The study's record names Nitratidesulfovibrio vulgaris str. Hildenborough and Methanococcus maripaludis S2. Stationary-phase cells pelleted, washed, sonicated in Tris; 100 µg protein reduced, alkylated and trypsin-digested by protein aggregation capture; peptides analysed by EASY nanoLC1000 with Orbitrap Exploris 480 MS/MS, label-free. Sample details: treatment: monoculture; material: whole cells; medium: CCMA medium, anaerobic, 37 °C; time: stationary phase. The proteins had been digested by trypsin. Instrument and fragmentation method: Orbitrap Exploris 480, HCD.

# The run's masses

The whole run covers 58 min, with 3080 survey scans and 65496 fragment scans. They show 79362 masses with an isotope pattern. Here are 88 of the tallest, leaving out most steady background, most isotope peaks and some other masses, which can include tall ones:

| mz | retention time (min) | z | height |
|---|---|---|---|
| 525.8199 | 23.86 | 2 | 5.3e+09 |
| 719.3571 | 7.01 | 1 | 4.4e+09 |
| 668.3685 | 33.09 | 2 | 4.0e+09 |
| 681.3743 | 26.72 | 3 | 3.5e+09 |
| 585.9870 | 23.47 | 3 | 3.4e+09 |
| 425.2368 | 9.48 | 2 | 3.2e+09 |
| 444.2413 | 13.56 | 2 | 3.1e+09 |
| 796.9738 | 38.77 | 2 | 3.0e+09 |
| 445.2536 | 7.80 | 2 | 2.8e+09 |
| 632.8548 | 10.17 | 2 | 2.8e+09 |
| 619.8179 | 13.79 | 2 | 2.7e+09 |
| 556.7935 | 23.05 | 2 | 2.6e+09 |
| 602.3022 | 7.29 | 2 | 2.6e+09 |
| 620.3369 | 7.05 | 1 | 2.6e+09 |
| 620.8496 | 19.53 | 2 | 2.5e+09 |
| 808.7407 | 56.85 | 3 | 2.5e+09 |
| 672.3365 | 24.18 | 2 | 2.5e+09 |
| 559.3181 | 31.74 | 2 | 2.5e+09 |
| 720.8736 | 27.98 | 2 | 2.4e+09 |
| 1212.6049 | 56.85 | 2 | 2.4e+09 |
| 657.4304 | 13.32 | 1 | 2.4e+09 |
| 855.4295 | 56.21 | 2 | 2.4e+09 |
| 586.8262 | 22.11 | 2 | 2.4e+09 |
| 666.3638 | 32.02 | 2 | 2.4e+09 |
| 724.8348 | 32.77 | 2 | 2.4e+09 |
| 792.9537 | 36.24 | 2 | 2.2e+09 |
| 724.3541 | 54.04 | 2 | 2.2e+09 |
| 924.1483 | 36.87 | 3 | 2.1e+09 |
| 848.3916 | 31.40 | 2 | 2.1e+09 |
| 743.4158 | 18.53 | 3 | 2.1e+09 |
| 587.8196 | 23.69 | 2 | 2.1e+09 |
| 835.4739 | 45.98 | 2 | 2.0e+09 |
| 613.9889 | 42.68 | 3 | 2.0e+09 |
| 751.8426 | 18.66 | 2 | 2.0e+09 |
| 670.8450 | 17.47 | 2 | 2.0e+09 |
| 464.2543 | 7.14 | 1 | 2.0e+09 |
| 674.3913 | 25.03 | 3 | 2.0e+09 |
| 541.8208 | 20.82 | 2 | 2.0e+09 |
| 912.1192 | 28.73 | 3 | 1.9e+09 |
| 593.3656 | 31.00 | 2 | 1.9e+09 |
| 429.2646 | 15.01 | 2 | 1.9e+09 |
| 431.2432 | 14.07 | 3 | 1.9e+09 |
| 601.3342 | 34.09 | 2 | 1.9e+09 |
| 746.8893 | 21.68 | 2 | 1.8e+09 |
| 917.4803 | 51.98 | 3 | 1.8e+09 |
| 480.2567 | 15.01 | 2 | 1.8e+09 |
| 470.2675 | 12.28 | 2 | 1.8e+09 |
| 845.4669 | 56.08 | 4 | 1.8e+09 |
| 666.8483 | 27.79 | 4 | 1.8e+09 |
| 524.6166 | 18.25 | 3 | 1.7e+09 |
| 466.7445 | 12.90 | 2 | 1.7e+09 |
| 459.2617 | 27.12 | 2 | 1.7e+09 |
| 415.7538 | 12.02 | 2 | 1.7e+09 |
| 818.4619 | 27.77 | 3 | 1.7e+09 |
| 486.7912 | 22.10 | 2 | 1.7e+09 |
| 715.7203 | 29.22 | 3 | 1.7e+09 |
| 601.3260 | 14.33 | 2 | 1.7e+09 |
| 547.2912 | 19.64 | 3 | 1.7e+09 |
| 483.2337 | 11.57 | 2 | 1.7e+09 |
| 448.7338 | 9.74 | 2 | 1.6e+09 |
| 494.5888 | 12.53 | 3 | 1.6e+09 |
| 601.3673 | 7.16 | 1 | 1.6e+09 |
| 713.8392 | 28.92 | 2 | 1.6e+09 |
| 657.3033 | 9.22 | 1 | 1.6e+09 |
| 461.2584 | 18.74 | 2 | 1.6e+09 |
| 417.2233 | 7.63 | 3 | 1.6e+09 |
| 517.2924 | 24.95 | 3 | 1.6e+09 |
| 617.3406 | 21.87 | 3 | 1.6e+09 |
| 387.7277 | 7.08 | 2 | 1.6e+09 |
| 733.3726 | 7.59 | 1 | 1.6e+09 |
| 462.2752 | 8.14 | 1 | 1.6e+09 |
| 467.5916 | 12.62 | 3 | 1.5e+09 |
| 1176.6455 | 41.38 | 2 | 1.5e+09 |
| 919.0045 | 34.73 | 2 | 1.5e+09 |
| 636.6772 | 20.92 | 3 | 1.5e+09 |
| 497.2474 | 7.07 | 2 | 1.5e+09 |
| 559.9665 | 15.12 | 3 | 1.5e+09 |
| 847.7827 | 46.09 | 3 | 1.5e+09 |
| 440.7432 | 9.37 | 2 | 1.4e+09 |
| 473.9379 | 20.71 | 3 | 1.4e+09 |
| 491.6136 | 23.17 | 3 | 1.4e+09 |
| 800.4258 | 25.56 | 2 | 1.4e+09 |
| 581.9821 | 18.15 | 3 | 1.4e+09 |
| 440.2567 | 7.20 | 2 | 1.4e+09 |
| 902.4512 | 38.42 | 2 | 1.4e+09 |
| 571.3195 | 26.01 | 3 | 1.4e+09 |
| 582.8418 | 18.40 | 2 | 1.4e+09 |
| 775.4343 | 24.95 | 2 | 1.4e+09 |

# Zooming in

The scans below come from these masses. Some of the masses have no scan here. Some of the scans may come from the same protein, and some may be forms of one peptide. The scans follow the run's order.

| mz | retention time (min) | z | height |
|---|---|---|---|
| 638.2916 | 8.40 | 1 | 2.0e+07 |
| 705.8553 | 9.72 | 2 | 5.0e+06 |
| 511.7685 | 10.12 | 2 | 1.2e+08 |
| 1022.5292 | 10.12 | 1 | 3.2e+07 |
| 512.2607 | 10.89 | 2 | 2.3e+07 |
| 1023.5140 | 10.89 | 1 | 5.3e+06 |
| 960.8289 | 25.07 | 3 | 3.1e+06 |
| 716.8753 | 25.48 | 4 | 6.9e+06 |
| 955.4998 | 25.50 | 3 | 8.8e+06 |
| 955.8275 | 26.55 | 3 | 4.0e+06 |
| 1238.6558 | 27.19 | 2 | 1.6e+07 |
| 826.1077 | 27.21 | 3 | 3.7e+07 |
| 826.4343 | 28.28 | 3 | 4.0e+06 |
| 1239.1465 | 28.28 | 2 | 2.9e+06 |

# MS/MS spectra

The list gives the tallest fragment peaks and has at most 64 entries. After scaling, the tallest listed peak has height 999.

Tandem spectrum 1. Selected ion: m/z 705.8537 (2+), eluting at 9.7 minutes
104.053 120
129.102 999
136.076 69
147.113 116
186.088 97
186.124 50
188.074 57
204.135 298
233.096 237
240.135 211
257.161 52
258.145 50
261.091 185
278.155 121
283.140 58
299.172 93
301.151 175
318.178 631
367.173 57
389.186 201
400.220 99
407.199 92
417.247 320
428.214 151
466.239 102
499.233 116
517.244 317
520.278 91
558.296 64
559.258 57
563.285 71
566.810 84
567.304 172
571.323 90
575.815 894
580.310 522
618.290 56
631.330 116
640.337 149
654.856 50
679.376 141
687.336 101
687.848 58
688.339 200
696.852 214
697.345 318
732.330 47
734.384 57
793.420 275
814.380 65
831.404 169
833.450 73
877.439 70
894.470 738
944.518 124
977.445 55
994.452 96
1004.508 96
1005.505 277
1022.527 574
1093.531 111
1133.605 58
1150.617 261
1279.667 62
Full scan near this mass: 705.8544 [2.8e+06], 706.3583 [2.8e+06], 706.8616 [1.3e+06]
Marked peaks: y1 at 147.113, y2 at 204.135, y3 at 318.178, y4 at 417.247, y5 at 580.310, y6 at 679.376, y7 at 793.420, y8 at 894.470, y9 at 1022.527, y10 at 1150.617, y10(2+) at 575.815, y11 at 1279.667, y11(2+) at 640.337, b2 at 261.091, b3 at 389.186, b4 at 517.244, b5 at 618.290, b6 at 732.330, b7 at 831.404, b9 at 1093.531, y1-H2O at 129.102, y2-H2O at 186.124, y3-NH3 at 301.151, y4-NH3 at 400.220, y5-NH3 at 563.285, y8-NH3 at 877.439, y9-NH3 at 1005.505, y10-NH3 at 1133.605, y10-H2O(2+) at 566.810, y10-NH3(2+) at 567.304, y11-H2O(2+) at 631.330, b4-H2O at 499.233, b7-NH3 at 814.380, b7-H2O(2+) at 407.199, b8-NH3 at 977.445, a2 at 233.096, precursor-H2O(2+) at 696.852, precursor-NH3(2+) at 697.345, internal EK-H2O at 240.135, internal KQ at 257.161, internal EK at 258.145, M immonium at 104.053, Y immonium at 136.076
Top candidate: MEKQTNVYVNGK - good
From: DNA-directed RNA polymerase subunit beta (rpoB1, Q6LXI9)

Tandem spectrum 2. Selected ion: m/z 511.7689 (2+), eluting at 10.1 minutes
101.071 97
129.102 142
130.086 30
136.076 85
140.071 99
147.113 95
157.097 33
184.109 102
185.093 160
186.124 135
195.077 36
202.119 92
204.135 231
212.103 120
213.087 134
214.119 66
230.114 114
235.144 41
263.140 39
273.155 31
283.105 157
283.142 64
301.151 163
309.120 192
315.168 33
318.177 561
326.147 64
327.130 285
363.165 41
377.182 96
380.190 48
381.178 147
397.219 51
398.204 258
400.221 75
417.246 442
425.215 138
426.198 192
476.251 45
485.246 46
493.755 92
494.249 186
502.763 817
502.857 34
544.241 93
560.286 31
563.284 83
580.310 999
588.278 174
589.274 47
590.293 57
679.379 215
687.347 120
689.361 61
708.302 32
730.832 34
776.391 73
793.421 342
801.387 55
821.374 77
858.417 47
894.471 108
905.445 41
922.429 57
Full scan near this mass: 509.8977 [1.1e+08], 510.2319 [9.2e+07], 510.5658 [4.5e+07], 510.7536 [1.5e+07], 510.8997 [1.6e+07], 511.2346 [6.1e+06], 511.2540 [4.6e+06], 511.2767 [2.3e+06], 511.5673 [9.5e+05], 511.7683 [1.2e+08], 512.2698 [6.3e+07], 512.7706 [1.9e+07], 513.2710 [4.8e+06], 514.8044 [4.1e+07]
Compared with scan 1, this peptide measures about 388.17 Da lighter. Shared peaks include scan 1's y1, y2, y3, y4, y5, y6, y7 and y8. Shifted by that mass: scan 1's b5 to 230.114 (b2 here).
Marked peaks: y1 at 147.113, y2 at 204.135, y3 at 318.177, y4 at 417.246, y5 at 580.310, y6 at 679.379, y7 at 793.421, y8 at 894.471, b2 at 230.114, y1-H2O at 129.102, y1-NH3 at 130.086, y2-H2O at 186.124, y3-NH3 at 301.151, y4-NH3 at 400.221, y5-NH3 at 563.284, y7-NH3 at 776.391, b2-H2O at 212.103, b2-NH3 at 213.087, b3-H2O at 326.147, b3-NH3 at 327.130, b4-H2O at 425.215, b4-NH3 at 426.198, b5-H2O at 588.278, b6-H2O at 687.347, b7-H2O at 801.387, b8-H2O at 858.417, a1 at 101.071, a2 at 202.119, precursor-H2O(2+) at 502.763, internal NV at 214.119, internal VY-CO at 235.144, internal VY at 263.140, internal TNV at 315.168, internal NVY at 377.182, internal NVYV at 476.251, Y immonium at 136.076
Top candidate: QTNVYVNGK - firm
From: DNA-directed RNA polymerase subunit beta (rpoB1, Q6LXI9)

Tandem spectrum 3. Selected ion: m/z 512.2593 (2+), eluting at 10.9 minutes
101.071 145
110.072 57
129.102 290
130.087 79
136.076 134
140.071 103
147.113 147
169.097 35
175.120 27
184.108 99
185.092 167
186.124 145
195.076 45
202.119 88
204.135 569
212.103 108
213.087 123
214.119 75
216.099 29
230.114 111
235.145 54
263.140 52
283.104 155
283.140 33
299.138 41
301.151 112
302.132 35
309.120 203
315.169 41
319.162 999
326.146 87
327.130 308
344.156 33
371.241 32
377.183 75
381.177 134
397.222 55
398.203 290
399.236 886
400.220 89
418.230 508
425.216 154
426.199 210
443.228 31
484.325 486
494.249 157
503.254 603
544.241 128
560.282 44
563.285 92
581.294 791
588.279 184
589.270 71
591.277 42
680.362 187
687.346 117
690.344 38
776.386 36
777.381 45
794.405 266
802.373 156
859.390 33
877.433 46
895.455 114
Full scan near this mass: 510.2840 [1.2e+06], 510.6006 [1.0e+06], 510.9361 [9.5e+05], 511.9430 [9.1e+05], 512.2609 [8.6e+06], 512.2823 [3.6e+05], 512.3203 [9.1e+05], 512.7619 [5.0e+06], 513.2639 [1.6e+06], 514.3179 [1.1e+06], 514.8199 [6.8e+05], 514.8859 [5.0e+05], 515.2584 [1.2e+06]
Against scan 2, the neutral mass is about 0.98 Da heavier. Shared peaks include scan 2's b2, y1 and y2. Moved by the same mass: scan 2's y3 to 319.162, y4 to 418.230, y5 to 581.294, y6 to 680.362, y7 to 794.405.
Marked peaks: y1 at 147.113, y2 at 204.135, y3 at 319.162, y4 at 418.230, y5 at 581.294, y6 at 680.362, y7 at 794.405, y8 at 895.455, b2 at 230.114, b3 at 344.156, b4 at 443.228, y1-H2O at 129.102, y1-NH3 at 130.087, y2-H2O at 186.124, y3-H2O at 301.151, y3-NH3 at 302.132, y4-H2O at 400.220, y7-NH3 at 777.381, b2-H2O at 212.103, b2-NH3 at 213.087, b3-H2O at 326.146, b3-NH3 at 327.130, b4-H2O at 425.216, b4-NH3 at 426.199, b5-H2O at 588.279, b6-H2O at 687.346, b7-H2O at 802.373, b8-H2O at 859.390, a1 at 101.071, a2 at 202.119, precursor-H2O(2+) at 503.254, internal NV at 214.119, internal TN at 216.099, internal VY-CO at 235.145, internal VY at 263.140, internal TNV at 315.169, internal NVY at 377.183, Y immonium at 136.076
Top candidate: QTNVYVN(deam)GK - firm
From: DNA-directed RNA polymerase subunit beta (rpoB1, Q6LXI9)

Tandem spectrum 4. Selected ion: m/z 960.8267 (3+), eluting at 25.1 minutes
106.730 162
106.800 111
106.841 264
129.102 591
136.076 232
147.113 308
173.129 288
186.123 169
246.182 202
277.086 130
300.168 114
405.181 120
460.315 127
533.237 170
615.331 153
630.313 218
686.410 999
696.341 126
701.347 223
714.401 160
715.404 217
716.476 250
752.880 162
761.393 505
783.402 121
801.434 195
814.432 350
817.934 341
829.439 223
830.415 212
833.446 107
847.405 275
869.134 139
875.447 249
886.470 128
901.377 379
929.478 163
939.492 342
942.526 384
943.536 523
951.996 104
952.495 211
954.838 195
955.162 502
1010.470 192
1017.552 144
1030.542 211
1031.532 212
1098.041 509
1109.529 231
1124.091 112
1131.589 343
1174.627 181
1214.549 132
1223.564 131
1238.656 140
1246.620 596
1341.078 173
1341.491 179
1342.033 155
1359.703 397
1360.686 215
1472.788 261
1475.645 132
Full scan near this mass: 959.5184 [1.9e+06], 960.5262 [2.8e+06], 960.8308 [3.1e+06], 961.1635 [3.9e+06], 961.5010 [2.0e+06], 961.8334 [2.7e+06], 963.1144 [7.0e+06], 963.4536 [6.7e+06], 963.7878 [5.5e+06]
Marked peaks: y1 at 147.113, y2 at 246.182, y4 at 460.315, y6 at 686.410, y7 at 801.434, y9 at 1030.542, y10 at 1131.589, y11 at 1246.620, y12 at 1359.703, y13 at 1472.788, y16(2+) at 886.470, y18(2+) at 1017.552, y20(2+) at 1124.091, y21(2+) at 1174.627, y22(2+) at 1238.656, b2 at 277.086, b3 at 405.181, b4 at 533.237, b7 at 847.405, b8 at 1010.470, b9 at 1109.529, b10 at 1223.564, b13(2+) at 761.393, b14(2+) at 817.934, b15(2+) at 875.447, b19(2+) at 1098.041, y1-H2O at 129.102, b7-CH4SO at 783.402, b12-NH3(2+) at 696.341, b13-NH3(2+) at 752.880, b18-H2O(2+) at 1031.532, precursor-CH4SO(3+) at 939.492, precursor-H2O(3+) at 954.838, precursor-NH3(3+) at 955.162, internal GK at 186.123, internal NGK at 300.168, Y immonium at 136.076
Top candidate: M(ox)EKQTNVYVNGKLIDTTQDPETLVK - firm
From: DNA-directed RNA polymerase subunit beta (rpoB1, Q6LXI9)

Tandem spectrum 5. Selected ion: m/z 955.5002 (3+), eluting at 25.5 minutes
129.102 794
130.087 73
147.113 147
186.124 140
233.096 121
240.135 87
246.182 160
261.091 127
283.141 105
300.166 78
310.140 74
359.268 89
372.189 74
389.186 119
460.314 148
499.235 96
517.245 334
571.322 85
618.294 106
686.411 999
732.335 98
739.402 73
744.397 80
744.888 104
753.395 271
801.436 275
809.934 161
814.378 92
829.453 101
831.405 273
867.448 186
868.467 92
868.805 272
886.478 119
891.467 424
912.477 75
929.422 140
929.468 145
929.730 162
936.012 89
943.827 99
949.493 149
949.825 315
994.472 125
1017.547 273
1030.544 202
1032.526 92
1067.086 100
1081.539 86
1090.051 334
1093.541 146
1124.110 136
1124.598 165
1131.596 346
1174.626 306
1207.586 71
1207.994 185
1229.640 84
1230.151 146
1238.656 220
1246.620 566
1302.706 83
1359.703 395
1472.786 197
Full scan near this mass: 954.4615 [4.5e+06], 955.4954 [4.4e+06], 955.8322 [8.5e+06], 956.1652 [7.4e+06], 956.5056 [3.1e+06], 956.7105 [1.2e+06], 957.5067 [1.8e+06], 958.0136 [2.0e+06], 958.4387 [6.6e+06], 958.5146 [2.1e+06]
Against scan 4, this peptide measures about 15.98 Da lighter. Recurring here: scan 4's y11, y12, y13, y16(2+), y18(2+), y20(2+), y21(2+) and y22(2+). Shifted by that mass, divided by the ion's charge: that scan's b4 to 517.245, b8 to 994.472, b9 to 1093.541, b10 to 1207.586, b13(2+) to 753.395.
Marked peaks: y1 at 147.113, y2 at 246.182, y3 at 359.268, y4 at 460.314, y6 at 686.411, y7 at 801.436, y9 at 1030.544, y10 at 1131.596, y11 at 1246.620, y12 at 1359.703, y13 at 1472.786, y15(2+) at 829.453, y16(2+) at 886.478, y17(2+) at 936.012, y18(2+) at 1017.547, y19(2+) at 1067.086, y20(2+) at 1124.110, y21(2+) at 1174.626, y22(2+) at 1238.656, y23(2+) at 1302.706, y23(3+) at 868.805, b2 at 261.091, b3 at 389.186, b4 at 517.245, b5 at 618.294, b6 at 732.335, b7 at 831.405, b8 at 994.472, b9 at 1093.541, b10 at 1207.586, b13(2+) at 753.395, b14(2+) at 809.934, b15(2+) at 867.448, b18(2+) at 1032.526, b19(2+) at 1090.051, y1-H2O at 129.102, y1-NH3 at 130.087, y8-NH3 at 912.477, y22-H2O(2+) at 1229.640, y22-NH3(2+) at 1230.151, b4-H2O at 499.235, b7-NH3 at 814.378, b13-H2O(2+) at 744.397, b13-NH3(2+) at 744.888, b19-NH3(2+) at 1081.539, a2 at 233.096, precursor-H2O(3+) at 949.493, precursor-NH3(3+) at 949.825, internal GK at 186.124, internal NGK at 300.166
Top candidate: MEKQTNVYVNGKLIDTTQDPETLVK - firm
From: DNA-directed RNA polymerase subunit beta (rpoB1, Q6LXI9)

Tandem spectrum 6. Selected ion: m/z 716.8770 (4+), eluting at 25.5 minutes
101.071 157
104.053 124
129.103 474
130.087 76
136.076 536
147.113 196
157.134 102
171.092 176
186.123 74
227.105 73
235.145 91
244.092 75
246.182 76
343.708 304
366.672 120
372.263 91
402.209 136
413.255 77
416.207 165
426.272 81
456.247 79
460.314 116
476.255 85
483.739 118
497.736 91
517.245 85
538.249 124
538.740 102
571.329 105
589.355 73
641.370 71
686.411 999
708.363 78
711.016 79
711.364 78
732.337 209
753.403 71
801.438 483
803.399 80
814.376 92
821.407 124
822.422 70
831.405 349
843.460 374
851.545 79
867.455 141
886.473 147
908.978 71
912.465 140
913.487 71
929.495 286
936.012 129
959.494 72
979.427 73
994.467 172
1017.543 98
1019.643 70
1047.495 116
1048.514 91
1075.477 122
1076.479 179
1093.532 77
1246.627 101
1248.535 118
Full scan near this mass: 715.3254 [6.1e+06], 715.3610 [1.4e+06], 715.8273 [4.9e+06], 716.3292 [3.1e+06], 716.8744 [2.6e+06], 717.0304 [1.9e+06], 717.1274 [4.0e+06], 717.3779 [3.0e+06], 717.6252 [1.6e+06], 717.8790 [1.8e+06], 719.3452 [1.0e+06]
The same neutral mass as scan 5, at another charge and at about the same time. The peaks in common include scan 5's y2, y4, y6, y7, y11, y16(2+), y17(2+) and y18(2+).
Marked peaks: y1 at 147.113, y2 at 246.182, y4 at 460.314, y5 at 589.355, y6 at 686.411, y6(2+) at 343.708, y7 at 801.438, y8 at 929.495, y11 at 1246.627, y16(2+) at 886.473, y17(2+) at 936.012, y18(2+) at 1017.543, b4 at 517.245, b6 at 732.337, b6(2+) at 366.672, b7 at 831.405, b7(2+) at 416.207, b8 at 994.467, b8(2+) at 497.736, b9 at 1093.532, b15(2+) at 867.455, y1-H2O at 129.103, y1-NH3 at 130.087, y8-NH3 at 912.465, y8-H2O(2+) at 456.247, b7-NH3 at 814.376, b17-H2O(2+) at 959.494, internal GK at 186.123, internal PE at 227.105, internal QD at 244.092, internal NGKL at 413.255, internal NVYV at 476.255, Q immonium at 101.071, M immonium at 104.053, Y immonium at 136.076
Top candidate: MEKQTNVYVNGKLIDTTQDPETLVK - firm
From: DNA-directed RNA polymerase subunit beta (rpoB1, Q6LXI9)

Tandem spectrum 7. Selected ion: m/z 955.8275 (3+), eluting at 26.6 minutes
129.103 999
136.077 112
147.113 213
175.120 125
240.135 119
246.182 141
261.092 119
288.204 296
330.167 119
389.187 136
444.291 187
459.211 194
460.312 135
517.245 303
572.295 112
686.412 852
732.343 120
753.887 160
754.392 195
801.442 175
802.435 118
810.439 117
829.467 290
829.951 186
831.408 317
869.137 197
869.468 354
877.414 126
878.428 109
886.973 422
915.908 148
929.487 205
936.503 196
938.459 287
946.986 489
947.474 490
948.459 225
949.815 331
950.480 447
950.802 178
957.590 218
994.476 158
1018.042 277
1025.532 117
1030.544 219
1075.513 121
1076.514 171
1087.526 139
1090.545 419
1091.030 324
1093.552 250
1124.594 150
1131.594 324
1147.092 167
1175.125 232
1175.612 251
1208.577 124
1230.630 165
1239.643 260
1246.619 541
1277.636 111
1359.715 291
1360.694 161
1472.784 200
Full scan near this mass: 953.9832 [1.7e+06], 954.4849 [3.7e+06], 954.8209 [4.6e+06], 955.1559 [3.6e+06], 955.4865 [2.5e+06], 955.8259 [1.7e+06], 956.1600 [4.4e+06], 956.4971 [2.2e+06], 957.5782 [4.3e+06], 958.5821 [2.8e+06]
Compared with scan 1, this peptide measures about 1454.77 Da heavier. Shared peaks include that scan's b2, b3, b4, b6, b7, b9 and y1.
Marked peaks: y1 at 147.113, y2 at 246.182, y4 at 460.312, y6 at 686.412, y7 at 801.442, y12 at 1360.694, y15(2+) at 829.951, y16(2+) at 886.973, y17(2+) at 936.503, y18(2+) at 1018.042, y20(2+) at 1124.594, y21(2+) at 1175.125, y23(3+) at 869.137, b2 at 261.092, b3 at 389.187, b4 at 517.245, b6 at 732.343, b7 at 831.408, b8 at 994.476, b9 at 1093.552, b19(2+) at 1090.545, y1-H2O at 129.103, y22-NH3(2+) at 1230.630, b9-H2O at 1075.513, b9-NH3 at 1076.514, precursor-H2O(3+) at 949.815, internal IDT at 330.167, Y immonium at 136.077, y23(3+) 13C at 869.468
Top candidate: MEKQTNVYVNGKLIDTTEDPETLVK - firm
From: DNA-directed RNA polymerase subunit beta (rpoB1, Q6LXI9) (or a close relative)

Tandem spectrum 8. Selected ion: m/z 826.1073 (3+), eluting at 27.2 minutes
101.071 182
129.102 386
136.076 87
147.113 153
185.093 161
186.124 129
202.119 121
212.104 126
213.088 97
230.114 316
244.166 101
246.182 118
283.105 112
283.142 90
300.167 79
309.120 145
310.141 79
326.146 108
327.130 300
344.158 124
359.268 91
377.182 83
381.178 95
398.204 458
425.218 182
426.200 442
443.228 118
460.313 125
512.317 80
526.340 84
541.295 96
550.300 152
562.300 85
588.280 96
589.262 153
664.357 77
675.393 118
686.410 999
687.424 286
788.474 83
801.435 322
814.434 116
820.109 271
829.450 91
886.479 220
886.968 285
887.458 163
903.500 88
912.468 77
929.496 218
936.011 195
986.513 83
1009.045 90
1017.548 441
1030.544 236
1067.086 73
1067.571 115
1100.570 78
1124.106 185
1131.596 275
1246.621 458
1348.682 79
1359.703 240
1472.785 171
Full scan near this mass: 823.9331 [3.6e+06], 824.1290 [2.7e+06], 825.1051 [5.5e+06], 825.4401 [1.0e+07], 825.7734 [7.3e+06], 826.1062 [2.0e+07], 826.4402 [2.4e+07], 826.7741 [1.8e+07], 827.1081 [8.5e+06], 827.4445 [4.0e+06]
Relative to scan 5, this peptide measures about 388.18 Da lighter. Shared peaks include scan 5's y12, y13, y15(2+), y16(2+), y17(2+), y18(2+), y19(2+) and y20(2+). Moved by the same mass: that scan's b5 to 230.114 (b2 here), b6 to 344.158 (b3 here), b7 to 443.228 (b4 here).
Marked peaks: y1 at 147.113, y2 at 246.182, y3 at 359.268, y4 at 460.313, y6 at 686.410, y7 at 801.435, y8 at 929.496, y9 at 1030.544, y10 at 1131.596, y11 at 1246.621, y12 at 1359.703, y13 at 1472.785, y15(2+) at 829.450, y16(2+) at 886.479, y17(2+) at 936.011, y18(2+) at 1017.548, y19(2+) at 1067.086, y20(2+) at 1124.106, b2 at 230.114, b3 at 344.158, b4 at 443.228, y1-H2O at 129.102, y8-NH3 at 912.468, b2-H2O at 212.104, b2-NH3 at 213.088, b3-H2O at 326.146, b3-NH3 at 327.130, b4-H2O at 425.218, b4-NH3 at 426.200, b5-H2O at 588.280, b5-NH3 at 589.262, b9-H2O at 986.513, b10-NH3 at 1100.570, b10-H2O(2+) at 550.300, b12-H2O(2+) at 664.357, a1 at 101.071, a2 at 202.119, precursor-H2O(3+) at 820.109, internal GK at 186.124, internal NGK at 300.167, internal NVY at 377.182, Y immonium at 136.076
Top candidate: QTNVYVNGKLIDTTQDPETLVK - firm
From: DNA-directed RNA polymerase subunit beta (rpoB1, Q6LXI9)

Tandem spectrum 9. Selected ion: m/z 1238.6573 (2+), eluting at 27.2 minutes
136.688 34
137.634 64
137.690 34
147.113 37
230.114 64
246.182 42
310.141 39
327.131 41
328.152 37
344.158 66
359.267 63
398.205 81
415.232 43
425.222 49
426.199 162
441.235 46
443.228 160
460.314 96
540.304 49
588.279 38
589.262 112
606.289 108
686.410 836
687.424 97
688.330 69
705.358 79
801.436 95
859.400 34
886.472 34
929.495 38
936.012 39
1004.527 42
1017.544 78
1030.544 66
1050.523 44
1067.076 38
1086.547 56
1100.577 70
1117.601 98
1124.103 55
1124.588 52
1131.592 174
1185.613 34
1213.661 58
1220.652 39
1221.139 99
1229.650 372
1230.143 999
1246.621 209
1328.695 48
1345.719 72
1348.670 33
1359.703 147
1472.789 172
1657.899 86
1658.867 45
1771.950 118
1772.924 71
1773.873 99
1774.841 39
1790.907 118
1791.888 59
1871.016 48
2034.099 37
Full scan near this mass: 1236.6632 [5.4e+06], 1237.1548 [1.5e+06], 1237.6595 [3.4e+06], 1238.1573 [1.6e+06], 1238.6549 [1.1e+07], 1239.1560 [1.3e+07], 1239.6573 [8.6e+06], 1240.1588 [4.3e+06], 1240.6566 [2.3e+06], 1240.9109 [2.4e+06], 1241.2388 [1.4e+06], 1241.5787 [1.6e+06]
The same neutral mass as scan 8, at another charge and at about the same time. The peaks in common include that scan's y11, y12, y13, y16(2+), y17(2+), y18(2+), y19(2+) and y20(2+).
Marked peaks: y1 at 147.113, y2 at 246.182, y3 at 359.267, y4 at 460.314, y6 at 686.410, y7 at 801.436, y8 at 929.495, y9 at 1030.544, y10 at 1131.592, y11 at 1246.621, y12 at 1359.703, y13 at 1472.789, y15 at 1657.899, y16 at 1771.950, y16(2+) at 886.472, y17 at 1871.016, y17(2+) at 936.012, y18(2+) at 1017.544, y19(2+) at 1067.076, y20(2+) at 1124.103, b2 at 230.114, b3 at 344.158, b4 at 443.228, b5 at 606.289, b6 at 705.358, b9 at 1004.527, b10 at 1117.601, b12 at 1345.719, b16 at 1790.907, b3-NH3 at 327.131, b4-NH3 at 426.199, b5-H2O at 588.279, b5-NH3 at 589.262, b6-NH3 at 688.330, b8-NH3 at 859.400, b10-NH3 at 1100.577, b11-NH3 at 1213.661, b12-NH3 at 1328.695, b16-NH3 at 1773.873, b19-H2O(2+) at 1050.523, a4 at 415.232, precursor-H2O(2+) at 1229.650, precursor-NH3(2+) at 1230.143, internal PET-H2O at 310.141, internal PET at 328.152, internal PETL at 441.235, internal PETLV at 540.304
Top candidate: QTNVYVNGKLIDTTQDPETLVK - firm
From: DNA-directed RNA polymerase subunit beta (rpoB1, Q6LXI9)

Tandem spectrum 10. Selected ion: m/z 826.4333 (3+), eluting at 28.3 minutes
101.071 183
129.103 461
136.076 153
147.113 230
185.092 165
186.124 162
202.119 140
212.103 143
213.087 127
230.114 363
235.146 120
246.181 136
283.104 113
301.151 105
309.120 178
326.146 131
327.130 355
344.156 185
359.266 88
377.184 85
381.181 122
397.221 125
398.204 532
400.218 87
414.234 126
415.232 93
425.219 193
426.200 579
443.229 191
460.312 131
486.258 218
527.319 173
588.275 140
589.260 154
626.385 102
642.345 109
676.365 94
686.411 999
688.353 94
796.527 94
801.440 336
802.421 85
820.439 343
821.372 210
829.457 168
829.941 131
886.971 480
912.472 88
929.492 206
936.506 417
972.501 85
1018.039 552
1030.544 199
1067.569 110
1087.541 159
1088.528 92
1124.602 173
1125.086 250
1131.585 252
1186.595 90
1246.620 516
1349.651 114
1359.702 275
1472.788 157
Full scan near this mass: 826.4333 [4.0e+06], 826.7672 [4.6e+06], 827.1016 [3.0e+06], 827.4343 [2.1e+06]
Against scan 7, the neutral mass is about 388.18 Da lighter. Shared peaks include that scan's y4, y6, y7, y15(2+), y16(2+), y17(2+), y18(2+) and y20(2+). Shifted by that mass: scan 7's b6 to 344.156 (b3 here), b7 to 443.229 (b4 here).
Marked peaks: y1 at 147.113, y2 at 246.181, y3 at 359.266, y4 at 460.312, y6 at 686.411, y7 at 801.440, y15(2+) at 829.941, y16(2+) at 886.971, y17(2+) at 936.506, y18(2+) at 1018.039, y19(2+) at 1067.569, y20(2+) at 1124.602, b2 at 230.114, b3 at 344.156, b4 at 443.229, y1-H2O at 129.103, y8-H2O at 912.472, b2-H2O at 212.103, b2-NH3 at 213.087, b3-H2O at 326.146, b3-NH3 at 327.130, b4-H2O at 425.219, b4-NH3 at 426.200, b5-H2O at 588.275, b5-NH3 at 589.260, a1 at 101.071, a2 at 202.119, a4 at 415.232, precursor-H2O(3+) at 820.439, internal GK at 186.124, internal NVY at 377.184, Y immonium at 136.076
Top candidate: QTNVYVNGKLIDTTEDPETLVK - fair or QTNVYVNGKLIDTTQDPETLVK via the M+1 peak - speculative
Different peptides fit this precursor.
From: DNA-directed RNA polymerase subunit beta (rpoB1, Q6LXI9) (or a close relative), if the peptide is right

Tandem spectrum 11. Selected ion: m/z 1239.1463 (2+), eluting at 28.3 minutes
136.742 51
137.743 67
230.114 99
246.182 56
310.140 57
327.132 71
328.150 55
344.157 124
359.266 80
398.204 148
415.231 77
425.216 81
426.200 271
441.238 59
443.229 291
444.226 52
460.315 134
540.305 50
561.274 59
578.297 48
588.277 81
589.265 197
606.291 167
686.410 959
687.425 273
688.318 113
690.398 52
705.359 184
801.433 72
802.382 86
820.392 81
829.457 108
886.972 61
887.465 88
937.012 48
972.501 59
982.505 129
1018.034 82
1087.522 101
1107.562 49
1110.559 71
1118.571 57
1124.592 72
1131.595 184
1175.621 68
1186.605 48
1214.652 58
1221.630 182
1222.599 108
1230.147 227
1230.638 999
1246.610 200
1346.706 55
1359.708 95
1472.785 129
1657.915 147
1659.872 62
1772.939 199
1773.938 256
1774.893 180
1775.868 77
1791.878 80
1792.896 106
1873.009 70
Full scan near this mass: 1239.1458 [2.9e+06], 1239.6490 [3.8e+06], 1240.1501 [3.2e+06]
Compared with scan 7, this peptide measures about 388.18 Da lighter. Shared peaks include scan 7's y2, y4, y6, y7, y16(2+), y18(2+) and y20(2+). Shifted by that mass: scan 7's b6 to 344.157 (b3 here), b7 to 443.229 (b4 here), b8 to 606.291 (b5 here), b9 to 705.359 (b6 here).
Marked peaks: y2 at 246.182, y3 at 359.266, y4 at 460.315, y6 at 686.410, y7 at 801.433, y16 at 1772.939, y16(2+) at 886.972, y18(2+) at 1018.034, y20(2+) at 1124.592, b2 at 230.114, b3 at 344.157, b4 at 443.229, b5 at 606.291, b6 at 705.359, b16 at 1791.878, b3-NH3 at 327.132, b4-H2O at 425.216, b4-NH3 at 426.200, b5-H2O at 588.277, b5-NH3 at 589.265, b7-NH3 at 802.382, b20-H2O(2+) at 1107.562, a4 at 415.231, a5 at 578.297, precursor-H2O(2+) at 1230.147, precursor-NH3(2+) at 1230.638, internal PET-H2O at 310.140, internal PET at 328.150, internal PETL at 441.238, internal PETLV at 540.305, y16 13C at 1773.938, b16 13C at 1792.896
Top candidate: QTNVYVNGKLIDTTEDPETLVK - good or QTNVYVNGKLIDTTQDPETLVK via the M+1 peak - speculative
Different peptides fit this precursor.
From: DNA-directed RNA polymerase subunit beta (rpoB1, Q6LXI9) (or a close relative)

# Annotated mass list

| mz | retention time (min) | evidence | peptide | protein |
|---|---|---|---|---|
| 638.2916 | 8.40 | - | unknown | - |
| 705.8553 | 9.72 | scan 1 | MEKQTNVYVNGK | rpoB1 |
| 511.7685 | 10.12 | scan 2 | QTNVYVNGK | rpoB1 |
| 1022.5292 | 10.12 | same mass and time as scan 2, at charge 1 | QTNVYVNGK | rpoB1 |
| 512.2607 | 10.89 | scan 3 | QTNVYVN(deam)GK | rpoB1 |
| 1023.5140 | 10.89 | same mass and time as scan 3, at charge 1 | QTNVYVN(deam)GK | rpoB1 |
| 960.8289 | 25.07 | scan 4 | M(ox)EKQTNVYVNGKLIDTTQDPETLVK | rpoB1 |
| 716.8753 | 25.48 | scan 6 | MEKQTNVYVNGKLIDTTQDPETLVK | rpoB1 |
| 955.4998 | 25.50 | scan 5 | MEKQTNVYVNGKLIDTTQDPETLVK | rpoB1 |
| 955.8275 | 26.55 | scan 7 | MEKQTNVYVNGKLIDTTEDPETLVK | rpoB1 (or a close relative) |
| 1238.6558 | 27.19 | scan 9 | QTNVYVNGKLIDTTQDPETLVK | rpoB1 |
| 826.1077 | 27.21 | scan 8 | QTNVYVNGKLIDTTQDPETLVK | rpoB1 |
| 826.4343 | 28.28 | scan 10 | QTNVYVNGKLIDTTEDPETLVK (uncertain) | rpoB1 (or a close relative), if the peptide is right |
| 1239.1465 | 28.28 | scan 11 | QTNVYVNGKLIDTTEDPETLVK | rpoB1 (or a close relative) |

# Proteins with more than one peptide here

- Scans 1, 2, 3, 4, 5, 6, 7, 8, 9 and 11: 6 peptides of DNA-directed RNA polymerase subunit beta (rpoB1, Q6LXI9). These scans cover residues 1-25 of its 611 residues. 2 of the peptides could also come from a close relative. Scan 10 may belong here too.